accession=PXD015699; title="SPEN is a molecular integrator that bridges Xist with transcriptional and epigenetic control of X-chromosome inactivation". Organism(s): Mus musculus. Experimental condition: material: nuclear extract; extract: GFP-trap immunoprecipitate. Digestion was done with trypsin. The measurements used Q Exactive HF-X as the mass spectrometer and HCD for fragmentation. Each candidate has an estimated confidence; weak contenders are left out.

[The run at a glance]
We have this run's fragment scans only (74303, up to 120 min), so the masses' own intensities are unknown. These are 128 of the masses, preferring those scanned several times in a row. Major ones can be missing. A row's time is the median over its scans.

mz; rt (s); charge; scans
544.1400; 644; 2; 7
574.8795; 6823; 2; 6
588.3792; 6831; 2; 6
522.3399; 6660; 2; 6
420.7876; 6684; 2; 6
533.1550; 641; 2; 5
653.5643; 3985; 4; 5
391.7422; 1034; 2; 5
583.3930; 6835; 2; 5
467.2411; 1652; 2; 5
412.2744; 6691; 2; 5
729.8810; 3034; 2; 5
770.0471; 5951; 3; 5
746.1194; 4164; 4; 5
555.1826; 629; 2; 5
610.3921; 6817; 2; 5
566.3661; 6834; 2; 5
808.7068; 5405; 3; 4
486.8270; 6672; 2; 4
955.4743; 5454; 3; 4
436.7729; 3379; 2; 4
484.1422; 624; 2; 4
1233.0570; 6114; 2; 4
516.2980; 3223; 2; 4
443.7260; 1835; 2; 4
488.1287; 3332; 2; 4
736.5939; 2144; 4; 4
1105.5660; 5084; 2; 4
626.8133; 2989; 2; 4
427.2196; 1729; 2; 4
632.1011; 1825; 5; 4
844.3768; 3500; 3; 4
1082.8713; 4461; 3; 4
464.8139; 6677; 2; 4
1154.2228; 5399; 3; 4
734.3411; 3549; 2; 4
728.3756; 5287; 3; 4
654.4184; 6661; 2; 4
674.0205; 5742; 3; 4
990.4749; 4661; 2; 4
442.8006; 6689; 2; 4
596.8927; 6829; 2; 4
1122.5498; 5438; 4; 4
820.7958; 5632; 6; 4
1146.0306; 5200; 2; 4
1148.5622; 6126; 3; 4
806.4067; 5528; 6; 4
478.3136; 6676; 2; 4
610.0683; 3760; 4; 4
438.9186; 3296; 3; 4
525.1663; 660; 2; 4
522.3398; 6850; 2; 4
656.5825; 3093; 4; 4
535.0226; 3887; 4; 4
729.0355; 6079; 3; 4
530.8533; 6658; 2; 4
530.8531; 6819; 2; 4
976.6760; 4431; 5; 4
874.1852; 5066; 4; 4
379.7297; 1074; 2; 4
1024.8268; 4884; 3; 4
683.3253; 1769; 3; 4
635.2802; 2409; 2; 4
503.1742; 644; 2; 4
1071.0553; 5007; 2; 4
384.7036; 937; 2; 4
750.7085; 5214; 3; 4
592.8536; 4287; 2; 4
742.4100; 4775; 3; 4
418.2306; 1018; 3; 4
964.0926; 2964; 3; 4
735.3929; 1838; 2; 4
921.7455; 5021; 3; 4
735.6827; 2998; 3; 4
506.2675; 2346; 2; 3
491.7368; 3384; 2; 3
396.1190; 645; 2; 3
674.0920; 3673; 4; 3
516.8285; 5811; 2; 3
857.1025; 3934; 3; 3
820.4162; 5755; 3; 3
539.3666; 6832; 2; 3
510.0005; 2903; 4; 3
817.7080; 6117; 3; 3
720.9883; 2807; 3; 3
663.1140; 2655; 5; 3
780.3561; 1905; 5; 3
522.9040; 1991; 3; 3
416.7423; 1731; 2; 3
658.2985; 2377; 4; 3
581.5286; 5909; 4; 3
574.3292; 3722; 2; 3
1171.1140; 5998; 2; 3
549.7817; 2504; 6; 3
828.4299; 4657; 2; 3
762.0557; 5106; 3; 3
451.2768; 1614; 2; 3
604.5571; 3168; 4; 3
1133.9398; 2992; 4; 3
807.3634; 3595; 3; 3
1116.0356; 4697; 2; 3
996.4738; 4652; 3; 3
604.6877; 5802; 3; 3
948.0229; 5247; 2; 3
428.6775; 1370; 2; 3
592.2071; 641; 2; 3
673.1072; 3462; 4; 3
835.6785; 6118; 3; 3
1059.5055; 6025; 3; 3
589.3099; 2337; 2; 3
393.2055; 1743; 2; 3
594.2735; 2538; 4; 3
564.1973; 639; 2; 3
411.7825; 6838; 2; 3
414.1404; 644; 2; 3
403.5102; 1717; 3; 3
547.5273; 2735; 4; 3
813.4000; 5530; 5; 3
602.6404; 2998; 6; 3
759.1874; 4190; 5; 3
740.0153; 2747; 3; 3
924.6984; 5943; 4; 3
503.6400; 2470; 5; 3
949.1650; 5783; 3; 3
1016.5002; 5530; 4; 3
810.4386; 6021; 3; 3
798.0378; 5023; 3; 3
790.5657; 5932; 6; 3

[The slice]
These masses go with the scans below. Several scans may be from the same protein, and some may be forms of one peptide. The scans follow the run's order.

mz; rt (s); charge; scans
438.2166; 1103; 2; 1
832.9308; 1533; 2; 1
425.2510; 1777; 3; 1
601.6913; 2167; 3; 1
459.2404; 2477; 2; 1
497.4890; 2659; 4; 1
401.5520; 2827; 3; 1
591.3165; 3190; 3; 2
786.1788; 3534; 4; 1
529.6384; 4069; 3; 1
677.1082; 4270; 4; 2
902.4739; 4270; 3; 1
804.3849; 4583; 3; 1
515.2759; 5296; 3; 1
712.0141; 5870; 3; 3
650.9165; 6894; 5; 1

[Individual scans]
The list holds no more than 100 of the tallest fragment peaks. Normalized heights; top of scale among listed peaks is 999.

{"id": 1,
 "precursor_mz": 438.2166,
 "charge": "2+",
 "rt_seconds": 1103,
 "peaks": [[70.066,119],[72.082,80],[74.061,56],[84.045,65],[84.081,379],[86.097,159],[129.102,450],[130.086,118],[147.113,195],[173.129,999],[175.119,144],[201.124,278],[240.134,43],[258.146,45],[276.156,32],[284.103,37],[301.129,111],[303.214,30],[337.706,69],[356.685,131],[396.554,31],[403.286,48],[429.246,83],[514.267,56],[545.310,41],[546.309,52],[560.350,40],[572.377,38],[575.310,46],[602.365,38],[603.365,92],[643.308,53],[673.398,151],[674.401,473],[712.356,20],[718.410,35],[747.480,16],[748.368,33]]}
Putative peptide: YHEGIEK
Confidence: probable, 95%
Protein: Kinetochore protein Nuf2 (Nuf2, Q99P69)
Assigned peaks:
mz,ion
147.113,y1 +K
276.156,y2 +E
575.310,y5 +EGI
712.356,y6 +H
356.685,y6++
301.129,b2 +YH
129.102,y1-H2O
130.086,y1-NH3
258.146,y2-H2O
84.045,imm. E-H2O
84.081,imm. K-NH3
86.097,imm. L/I

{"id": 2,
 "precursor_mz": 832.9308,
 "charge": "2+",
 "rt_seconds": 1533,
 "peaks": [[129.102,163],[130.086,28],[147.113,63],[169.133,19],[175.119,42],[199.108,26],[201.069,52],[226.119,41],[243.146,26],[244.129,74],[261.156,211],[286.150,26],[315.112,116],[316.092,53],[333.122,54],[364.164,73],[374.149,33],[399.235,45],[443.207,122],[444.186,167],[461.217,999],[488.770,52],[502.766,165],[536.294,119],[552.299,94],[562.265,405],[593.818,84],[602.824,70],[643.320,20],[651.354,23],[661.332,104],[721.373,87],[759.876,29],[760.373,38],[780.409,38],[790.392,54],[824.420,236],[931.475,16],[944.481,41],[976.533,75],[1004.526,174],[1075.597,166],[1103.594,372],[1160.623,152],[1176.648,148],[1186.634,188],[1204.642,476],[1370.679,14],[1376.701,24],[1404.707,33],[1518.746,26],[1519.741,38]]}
Putative peptide: RELHGQSPVVTPCNK
Confidence: confident, 99%
Protein: Cleavage and polyadenylation specificity factor subunit 6 (Cpsf6, Q6NVF9)
Assigned peaks:
mz,ion
147.113,y1 +K
261.156,y2 +N
364.164,y3 +C
461.217,y4 +P
562.265,y5 +T
661.332,y6 +V
944.481,y9 +SPV
286.150,b2 +RE
399.235,b3 +L
536.294,b4 +H
721.373,b6 +GQ
1004.526,b9 +SPV
502.766,b9++
1103.594,b10 +V
552.299,b10++
1204.642,b11 +T
602.824,b11++
651.354,b12++ +P
1404.707,b13 +C
1518.746,b14 +N
759.876,b14++
129.102,y1-H2O
130.086,y1-NH3
243.146,y2-H2O
244.129,y2-NH3
443.207,y4-H2O
444.186,y4-NH3
643.320,y6-H2O
790.392,b7-H2O
1186.634,b11-H2O
593.818,b11-H2O++
976.533,a9
1075.597,a10
1176.648,a11
1376.701,a13
824.420,prec-NH3++
199.108,int. TP
201.069,int. PC
315.112,int. PCN
760.373,b14++ isotope
1519.741,b14 isotope

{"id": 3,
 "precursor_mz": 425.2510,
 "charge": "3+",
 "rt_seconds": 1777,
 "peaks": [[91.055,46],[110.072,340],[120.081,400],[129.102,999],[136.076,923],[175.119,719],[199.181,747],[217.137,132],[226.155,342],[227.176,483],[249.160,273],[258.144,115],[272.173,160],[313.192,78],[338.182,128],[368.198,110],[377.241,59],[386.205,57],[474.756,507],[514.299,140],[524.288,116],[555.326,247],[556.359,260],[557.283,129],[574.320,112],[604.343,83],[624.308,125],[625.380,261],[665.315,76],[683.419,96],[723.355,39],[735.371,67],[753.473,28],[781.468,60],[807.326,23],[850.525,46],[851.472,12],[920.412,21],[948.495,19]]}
Putative peptide: ILVPKS[Phospho]PVKGR
Confidence: confident, 99%
Protein: Chromodomain Y-like protein (Cdyl, Q9WTK2)
Assigned peaks:
mz,ion
175.119,y1 +R
556.359,y5
723.355,y6 +S[Phospho]
948.495,y8 +PK
474.756,y8++
524.288,y9++ +V
227.176,b2 +IL
625.380,y6-H3PO4
313.192,y6-H3PO4++
753.473,y7-H3PO4
377.241,y7-H3PO4++
850.525,y8-H3PO4
199.181,a2

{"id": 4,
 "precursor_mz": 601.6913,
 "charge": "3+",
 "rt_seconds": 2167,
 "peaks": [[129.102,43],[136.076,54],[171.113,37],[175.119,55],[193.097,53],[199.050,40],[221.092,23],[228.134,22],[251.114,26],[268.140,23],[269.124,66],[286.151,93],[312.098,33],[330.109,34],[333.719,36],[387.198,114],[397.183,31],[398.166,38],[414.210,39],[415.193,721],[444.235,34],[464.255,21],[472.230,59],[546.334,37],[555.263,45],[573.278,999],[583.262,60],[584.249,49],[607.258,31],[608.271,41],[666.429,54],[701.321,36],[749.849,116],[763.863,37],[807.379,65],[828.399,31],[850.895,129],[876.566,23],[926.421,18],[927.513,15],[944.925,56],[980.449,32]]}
Putative peptide: GLRNDKDKPLPPLLAR
Confidence: probable, 90%
Protein: Chromodomain-helicase-DNA-binding protein 4 (Chd4, Q6PDQ2)
Assigned peaks:
mz,ion
175.119,y1 +R
666.429,y6
333.719,y6++
876.566,y8 +PL
171.113,b2 +GL
464.255,b8++

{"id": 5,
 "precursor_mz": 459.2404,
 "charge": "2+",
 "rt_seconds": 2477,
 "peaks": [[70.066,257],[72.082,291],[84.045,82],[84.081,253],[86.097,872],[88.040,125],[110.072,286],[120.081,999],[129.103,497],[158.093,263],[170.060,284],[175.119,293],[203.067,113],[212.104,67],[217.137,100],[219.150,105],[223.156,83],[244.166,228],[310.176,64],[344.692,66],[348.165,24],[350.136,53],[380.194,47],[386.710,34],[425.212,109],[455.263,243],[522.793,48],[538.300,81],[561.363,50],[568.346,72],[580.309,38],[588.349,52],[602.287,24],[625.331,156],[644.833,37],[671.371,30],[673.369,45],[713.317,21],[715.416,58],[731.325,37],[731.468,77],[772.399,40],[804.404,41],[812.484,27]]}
Putative peptide: SDFLPNPK
Confidence: confident, 99%
Protein: Kinetochore protein Nuf2 (Nuf2, Q99P69)
Assigned peaks:
mz,ion
244.166,y2 +PK
455.263,y4 +PN
568.346,y5 +L
715.416,y6 +F
203.067,b2 +SD
350.136,b3 +F
129.103,y1-H2O
212.104,int. PN
70.066,imm. P
84.081,imm. K-NH3
86.097,imm. L/I
88.040,imm. D
120.081,imm. F

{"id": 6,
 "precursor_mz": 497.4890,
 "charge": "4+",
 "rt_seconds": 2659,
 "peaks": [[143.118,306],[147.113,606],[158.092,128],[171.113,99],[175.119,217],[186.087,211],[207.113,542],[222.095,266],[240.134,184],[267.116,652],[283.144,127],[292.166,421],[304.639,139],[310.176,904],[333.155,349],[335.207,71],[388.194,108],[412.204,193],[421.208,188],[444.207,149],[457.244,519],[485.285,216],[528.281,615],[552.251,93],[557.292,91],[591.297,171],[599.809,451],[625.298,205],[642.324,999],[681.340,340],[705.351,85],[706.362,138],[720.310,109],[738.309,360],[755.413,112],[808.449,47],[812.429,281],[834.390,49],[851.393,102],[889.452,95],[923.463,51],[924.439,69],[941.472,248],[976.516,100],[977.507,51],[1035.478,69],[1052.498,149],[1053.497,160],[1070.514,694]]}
Putative peptide: no reliable match
Seems to contain ions of: MYKEEGLNAFYK, 3+, precursor 498.24. Ions: y1 147.113, y2 310.176, y3 457.244, y4 528.281, b4 552.251, y5 642.324, b6 738.309, y6 755.413, y7 812.429, b7 851.393, y8 941.472, y9 1070.514

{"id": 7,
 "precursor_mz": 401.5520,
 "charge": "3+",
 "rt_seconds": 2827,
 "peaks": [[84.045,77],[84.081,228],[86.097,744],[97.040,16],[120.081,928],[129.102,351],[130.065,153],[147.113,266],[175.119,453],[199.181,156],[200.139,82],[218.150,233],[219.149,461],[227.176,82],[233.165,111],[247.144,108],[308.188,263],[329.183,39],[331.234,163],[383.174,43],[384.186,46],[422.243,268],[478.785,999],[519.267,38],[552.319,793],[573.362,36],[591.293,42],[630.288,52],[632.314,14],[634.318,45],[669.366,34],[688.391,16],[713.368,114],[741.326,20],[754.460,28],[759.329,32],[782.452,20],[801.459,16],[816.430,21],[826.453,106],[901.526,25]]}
Putative peptide: AKEWDELLAK
Confidence: confident, 99%
Protein: Chromatin assembly factor 1 subunit A (Chaf1a, Q9QWF0)
Assigned peaks:
mz,ion
147.113,y1 +K
218.150,y2 +A
331.234,y3 +L
573.362,y5 +EL
688.391,y6 +D
200.139,b2 +AK
329.183,b3 +E
630.288,b5 +WD
759.329,b6 +E
129.102,y1-H2O
741.326,b6-H2O
84.045,imm. E-H2O
84.081,imm. K-NH3
86.097,imm. L/I

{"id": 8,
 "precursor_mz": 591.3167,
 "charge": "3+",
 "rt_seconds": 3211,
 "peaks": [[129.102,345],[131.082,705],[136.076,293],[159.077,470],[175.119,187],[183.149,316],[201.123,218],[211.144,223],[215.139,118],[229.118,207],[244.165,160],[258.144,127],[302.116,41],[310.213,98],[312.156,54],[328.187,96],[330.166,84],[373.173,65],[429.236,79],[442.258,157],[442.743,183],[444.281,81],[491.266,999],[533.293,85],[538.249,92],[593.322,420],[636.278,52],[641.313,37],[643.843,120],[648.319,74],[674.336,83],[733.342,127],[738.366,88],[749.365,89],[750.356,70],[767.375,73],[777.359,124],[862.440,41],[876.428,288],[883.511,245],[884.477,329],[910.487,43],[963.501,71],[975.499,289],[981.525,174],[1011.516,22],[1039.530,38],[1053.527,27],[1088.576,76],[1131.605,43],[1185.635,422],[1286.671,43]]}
Putative peptide: SAVDLTPIVVEDKEEK
Confidence: confident, 99%
Protein: Chromodomain-helicase-DNA-binding protein 4 (Chd4, Q6PDQ2)
Assigned peaks:
mz,ion
533.293,y4
648.319,y5 +D
777.359,y6 +E
876.428,y7 +V
975.499,y8 +V
1088.576,y9 +I
1185.635,y10 +P
593.322,y10++
1286.671,y11 +T
643.843,y11++
159.077,b2 +SA
258.144,b3 +V
373.173,b4 +D
129.102,y1-H2O
131.082,a2
310.213,int. PIV
312.156,int. DLT-H2O
328.187,int. VDL
330.166,int. DLT
429.236,int. VDLT
Probably co-isolated: MAPPIDDLSPK, 2+, precursor 592.31. Ions: y2 244.165, y4 444.281, y6 674.336, y8 884.477, y9 981.525

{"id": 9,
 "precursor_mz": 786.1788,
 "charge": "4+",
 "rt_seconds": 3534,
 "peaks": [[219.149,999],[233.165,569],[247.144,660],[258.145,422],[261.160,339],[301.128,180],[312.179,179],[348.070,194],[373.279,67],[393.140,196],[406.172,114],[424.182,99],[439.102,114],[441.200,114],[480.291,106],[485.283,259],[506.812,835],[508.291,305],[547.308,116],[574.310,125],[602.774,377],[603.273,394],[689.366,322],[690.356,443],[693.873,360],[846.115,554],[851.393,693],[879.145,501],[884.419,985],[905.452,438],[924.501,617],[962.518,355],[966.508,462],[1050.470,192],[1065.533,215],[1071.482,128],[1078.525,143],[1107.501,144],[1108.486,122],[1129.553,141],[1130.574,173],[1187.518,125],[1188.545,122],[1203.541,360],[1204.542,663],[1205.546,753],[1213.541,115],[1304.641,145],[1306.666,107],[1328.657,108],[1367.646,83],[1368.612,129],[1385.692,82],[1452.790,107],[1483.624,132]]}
Putative peptide: SGLIHVGDELREVNGIPVEDKRPEEIIK
Confidence: probable, 90%
Protein: MAGUK p55 subfamily member 7 (Mpp7, Q8BVD5)
Assigned peaks:
mz,ion
373.279,y3 +IIK
506.812,y8++
1452.790,y12
924.501,y24+++
258.145,b3 +SGL
508.291,b5 +IH
1306.666,b12
1065.533,b20++
480.291,a5

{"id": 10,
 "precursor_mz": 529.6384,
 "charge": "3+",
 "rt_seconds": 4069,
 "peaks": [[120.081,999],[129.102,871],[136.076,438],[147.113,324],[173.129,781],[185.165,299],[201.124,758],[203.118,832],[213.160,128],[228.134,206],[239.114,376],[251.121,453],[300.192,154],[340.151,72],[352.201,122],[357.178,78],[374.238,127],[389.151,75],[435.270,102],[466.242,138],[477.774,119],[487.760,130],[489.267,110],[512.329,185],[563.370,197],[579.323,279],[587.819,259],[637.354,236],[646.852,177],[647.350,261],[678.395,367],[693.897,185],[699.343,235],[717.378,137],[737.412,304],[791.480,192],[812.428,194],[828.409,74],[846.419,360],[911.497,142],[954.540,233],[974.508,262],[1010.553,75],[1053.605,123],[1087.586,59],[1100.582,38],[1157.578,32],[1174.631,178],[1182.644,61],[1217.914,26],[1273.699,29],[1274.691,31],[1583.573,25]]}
Putative peptide: LSLVSLKEVEDNLK
Confidence: confident, 99%
Protein: Kinetochore protein Nuf2 (Nuf2, Q99P69)
Assigned peaks:
mz,ion
147.113,y1 +K
374.238,y3 +NL
489.267,y4 +D
717.378,y6 +VE
846.419,y7 +E
974.508,y8 +K
487.760,y8++
1174.631,y10 +SL
587.819,y10++
1273.699,y11 +V
637.354,y11++
693.897,y12++ +L
737.412,y13++ +S
201.124,b2 +LS
129.102,y1-H2O
828.409,y7-H2O
173.129,a2
300.192,int. SLV

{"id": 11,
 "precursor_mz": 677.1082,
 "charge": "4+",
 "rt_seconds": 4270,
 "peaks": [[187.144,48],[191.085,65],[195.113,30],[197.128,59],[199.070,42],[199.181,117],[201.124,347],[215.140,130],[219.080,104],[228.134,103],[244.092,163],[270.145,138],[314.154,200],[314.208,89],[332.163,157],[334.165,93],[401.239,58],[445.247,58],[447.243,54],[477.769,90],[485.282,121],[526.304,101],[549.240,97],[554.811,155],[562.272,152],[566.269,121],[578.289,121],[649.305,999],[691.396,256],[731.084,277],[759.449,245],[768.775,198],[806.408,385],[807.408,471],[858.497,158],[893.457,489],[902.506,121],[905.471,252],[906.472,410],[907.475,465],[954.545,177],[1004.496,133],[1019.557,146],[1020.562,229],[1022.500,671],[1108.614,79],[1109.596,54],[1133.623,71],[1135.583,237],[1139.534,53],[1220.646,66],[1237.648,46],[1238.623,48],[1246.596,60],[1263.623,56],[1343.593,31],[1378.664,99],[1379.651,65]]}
Putative peptide: LSSLLKESLNLEDQIESDSSELKK
Confidence: probable, 90%
Protein: Kinetochore protein Nuf2 (Nuf2, Q99P69)
Assigned peaks:
mz,ion
691.396,y6
893.457,y8 +SD
1022.500,y9 +E
1135.583,y10 +I
1263.623,y11 +Q
1378.664,y12 +D
201.124,b2 +LS
401.239,b4 +SL
858.497,b8
1004.496,y9-H2O
1246.596,y11-NH3
270.145,b3-H2O
954.545,b9-NH3
314.208,int. SLL

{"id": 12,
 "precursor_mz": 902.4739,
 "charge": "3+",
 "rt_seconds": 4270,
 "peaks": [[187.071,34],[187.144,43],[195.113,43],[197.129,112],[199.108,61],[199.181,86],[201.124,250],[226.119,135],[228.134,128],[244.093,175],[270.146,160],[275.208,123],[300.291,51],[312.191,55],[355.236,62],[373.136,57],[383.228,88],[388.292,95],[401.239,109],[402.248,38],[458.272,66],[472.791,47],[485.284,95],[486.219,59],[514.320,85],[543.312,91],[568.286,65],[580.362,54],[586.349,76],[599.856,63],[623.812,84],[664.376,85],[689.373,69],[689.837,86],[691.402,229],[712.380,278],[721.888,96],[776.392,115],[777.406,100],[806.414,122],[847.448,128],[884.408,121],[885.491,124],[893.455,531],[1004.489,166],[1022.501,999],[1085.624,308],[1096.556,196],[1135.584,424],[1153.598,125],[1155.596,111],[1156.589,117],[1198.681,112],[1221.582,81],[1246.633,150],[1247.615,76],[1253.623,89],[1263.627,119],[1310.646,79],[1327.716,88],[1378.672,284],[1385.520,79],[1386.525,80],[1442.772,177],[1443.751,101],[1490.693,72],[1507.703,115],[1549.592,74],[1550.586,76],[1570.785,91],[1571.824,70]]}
The same neutral mass as scan 11, at another charge and at about the same time. The peaks in common include that scan's b2, b4, y6, y8, y9, y10, y11 and y12.
Putative peptide: LSSLLKESLNLEDQIESDSSELKK
Confidence: confident, 99%
Protein: Kinetochore protein Nuf2 (Nuf2, Q99P69)
Assigned peaks:
mz,ion
275.208,y2 +KK
388.292,y3 +L
691.402,y6 +SSE
806.414,y7 +D
893.455,y8 +S
1022.501,y9 +E
1135.584,y10 +I
568.286,y10++
1263.627,y11 +Q
1378.672,y12 +D
689.837,y12++
1507.703,y13 +E
1096.556,y19++
201.124,b2 +LS
401.239,b4 +SL
514.320,b5 +L
1085.624,b10
543.312,b10++
599.856,b11++ +L
664.376,b12++ +E
1442.772,b13 +D
721.888,b13++
586.349,y5-H2O
1004.489,y9-H2O
1246.633,y11-NH3
623.812,y11-NH3++
1490.693,y13-NH3
270.146,b3-H2O
383.228,b4-H2O
777.406,b14-NH3++
228.134,int. LN
244.093,int. DQ
373.136,int. EDQ
486.219,int. LEDQ

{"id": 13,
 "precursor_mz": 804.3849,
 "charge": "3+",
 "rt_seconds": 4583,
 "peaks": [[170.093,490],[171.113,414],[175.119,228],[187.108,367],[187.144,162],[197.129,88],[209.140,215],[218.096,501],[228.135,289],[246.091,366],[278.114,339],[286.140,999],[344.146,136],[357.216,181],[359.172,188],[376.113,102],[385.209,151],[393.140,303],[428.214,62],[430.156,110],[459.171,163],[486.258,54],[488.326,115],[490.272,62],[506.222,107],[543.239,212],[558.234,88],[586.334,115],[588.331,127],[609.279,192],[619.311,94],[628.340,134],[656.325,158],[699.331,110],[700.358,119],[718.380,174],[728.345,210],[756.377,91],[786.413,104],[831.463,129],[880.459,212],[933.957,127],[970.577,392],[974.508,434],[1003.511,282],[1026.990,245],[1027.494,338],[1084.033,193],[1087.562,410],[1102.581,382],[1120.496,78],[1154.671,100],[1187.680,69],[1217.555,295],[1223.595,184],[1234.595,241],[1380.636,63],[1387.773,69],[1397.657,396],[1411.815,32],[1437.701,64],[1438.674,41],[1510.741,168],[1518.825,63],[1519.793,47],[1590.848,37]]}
Putative peptide: NMIDAGDALIYMEPEKQVMSR
Confidence: probable, 90%
Protein: Leucine--tRNA ligase, cytoplasmic (Lars1, Q8BMJ2)
Assigned peaks:
mz,ion
175.119,y1 +R
974.508,y8
1234.595,y10 +ME
1397.657,y11 +Y
699.331,y11++
1510.741,y12 +I
933.957,y16++
1026.990,y18++ +DA
246.091,b2 +NM
359.172,b3 +I
1217.555,y10-NH3
1380.636,y11-NH3
218.096,a2
1027.494,y18++ isotope

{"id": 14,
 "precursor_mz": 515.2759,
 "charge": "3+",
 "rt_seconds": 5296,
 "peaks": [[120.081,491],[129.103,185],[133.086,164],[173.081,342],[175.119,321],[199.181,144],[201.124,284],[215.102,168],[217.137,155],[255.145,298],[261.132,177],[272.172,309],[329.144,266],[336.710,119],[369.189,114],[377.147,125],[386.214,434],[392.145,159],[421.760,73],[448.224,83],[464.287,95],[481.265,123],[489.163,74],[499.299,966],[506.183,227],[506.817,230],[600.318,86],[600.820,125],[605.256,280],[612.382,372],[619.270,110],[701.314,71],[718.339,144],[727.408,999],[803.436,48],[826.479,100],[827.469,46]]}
Putative peptide: VNDFEIVDILNPR
Confidence: confident, 98%
Protein: Kinetochore protein Nuf2 (Nuf2, Q99P69)
Assigned peaks:
mz,ion
175.119,y1 +R
272.172,y2 +P
386.214,y3 +N
499.299,y4 +L
612.382,y5 +I
727.408,y6 +D
826.479,y7 +V
329.144,b3 +VND
605.256,b5 +FE
718.339,b6 +I
255.145,y2-NH3
369.189,y3-NH3
701.314,b6-NH3
215.102,int. VD
377.147,int. NDF
392.145,int. DFE
120.081,imm. F

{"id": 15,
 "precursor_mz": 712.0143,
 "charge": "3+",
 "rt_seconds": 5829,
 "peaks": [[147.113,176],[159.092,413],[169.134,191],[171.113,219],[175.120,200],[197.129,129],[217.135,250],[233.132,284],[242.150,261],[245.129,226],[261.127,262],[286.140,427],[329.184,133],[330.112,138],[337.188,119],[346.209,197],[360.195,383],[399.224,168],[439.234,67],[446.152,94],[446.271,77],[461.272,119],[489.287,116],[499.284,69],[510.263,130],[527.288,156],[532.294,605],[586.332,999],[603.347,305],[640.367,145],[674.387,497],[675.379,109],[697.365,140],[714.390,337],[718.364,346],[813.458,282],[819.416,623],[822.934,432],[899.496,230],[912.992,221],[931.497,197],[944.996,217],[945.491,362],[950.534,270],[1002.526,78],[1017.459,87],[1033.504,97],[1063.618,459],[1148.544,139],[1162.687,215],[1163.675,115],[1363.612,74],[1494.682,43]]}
Putative peptide: GDILQIMSQDDVTWWQAK
Confidence: confident, 99%
Protein: MAGUK p55 subfamily member 7 (Mpp7, Q8BVD5)
Assigned peaks:
mz,ion
147.113,y1 +K
346.209,y3 +QA
532.294,y4 +W
718.364,y5 +W
819.416,y6 +T
1033.504,y8 +DV
1148.544,y9 +D
1363.612,y11 +SQ
1494.682,y12 +M
286.140,b3 +GDI
399.224,b4 +L
527.288,b5 +Q
640.367,b6 +I
329.184,y3-NH3
510.263,b5-NH3
446.152,int. SQDD
159.092,imm. W

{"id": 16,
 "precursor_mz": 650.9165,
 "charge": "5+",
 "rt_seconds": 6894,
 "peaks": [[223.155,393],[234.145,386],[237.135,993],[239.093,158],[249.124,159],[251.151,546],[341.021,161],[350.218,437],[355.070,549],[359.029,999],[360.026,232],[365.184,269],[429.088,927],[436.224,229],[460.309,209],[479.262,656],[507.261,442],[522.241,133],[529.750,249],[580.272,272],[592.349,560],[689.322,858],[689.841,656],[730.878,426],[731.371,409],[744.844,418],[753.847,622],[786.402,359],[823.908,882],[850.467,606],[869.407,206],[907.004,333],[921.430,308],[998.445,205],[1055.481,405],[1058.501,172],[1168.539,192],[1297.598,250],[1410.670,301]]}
Putative peptide: no peptide assigned

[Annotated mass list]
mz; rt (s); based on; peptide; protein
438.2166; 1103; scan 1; YHEGIEK; Nuf2
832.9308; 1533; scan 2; RELHGQSPVVTPCNK; Cpsf6
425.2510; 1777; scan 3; ILVPKS[Phospho]PVKGR; Cdyl
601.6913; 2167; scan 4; GLRNDKDKPLPPLLAR; Chd4
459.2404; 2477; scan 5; SDFLPNPK; Nuf2
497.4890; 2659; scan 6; not assigned; -
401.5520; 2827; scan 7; AKEWDELLAK; Chaf1a
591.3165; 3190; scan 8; SAVDLTPIVVEDKEEK; Chd4
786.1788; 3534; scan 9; SGLIHVGDELREVNGIPVEDKRPEEIIK; Mpp7
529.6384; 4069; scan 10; LSLVSLKEVEDNLK; Nuf2
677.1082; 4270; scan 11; LSSLLKESLNLEDQIESDSSELKK; Nuf2
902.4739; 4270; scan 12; LSSLLKESLNLEDQIESDSSELKK; Nuf2
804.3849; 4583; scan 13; NMIDAGDALIYMEPEKQVMSR; Lars1
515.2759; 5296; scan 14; VNDFEIVDILNPR; Nuf2
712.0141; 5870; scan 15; GDILQIMSQDDVTWWQAK; Mpp7
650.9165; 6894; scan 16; not assigned; -

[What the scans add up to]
- Scans 1, 5, 10, 11, 12 and 14: 5 peptides of Kinetochore protein Nuf2 (Nuf2, Q99P69). These scans cover residues 34-41, 101-113, 228-241, 310-333 and 433-439 of its 463 residues.
- Scans 4 and 8: 2 peptides of Chromodomain-helicase-DNA-binding protein 4 (Chd4, Q6PDQ2). These scans cover residues 1384-1399 and 1651-1666 of its 1915 residues.
- Scans 9 and 15: 2 peptides of MAGUK p55 subfamily member 7 (Mpp7, Q8BVD5). These scans cover residues 176-203 and 259-276 of its 576 residues.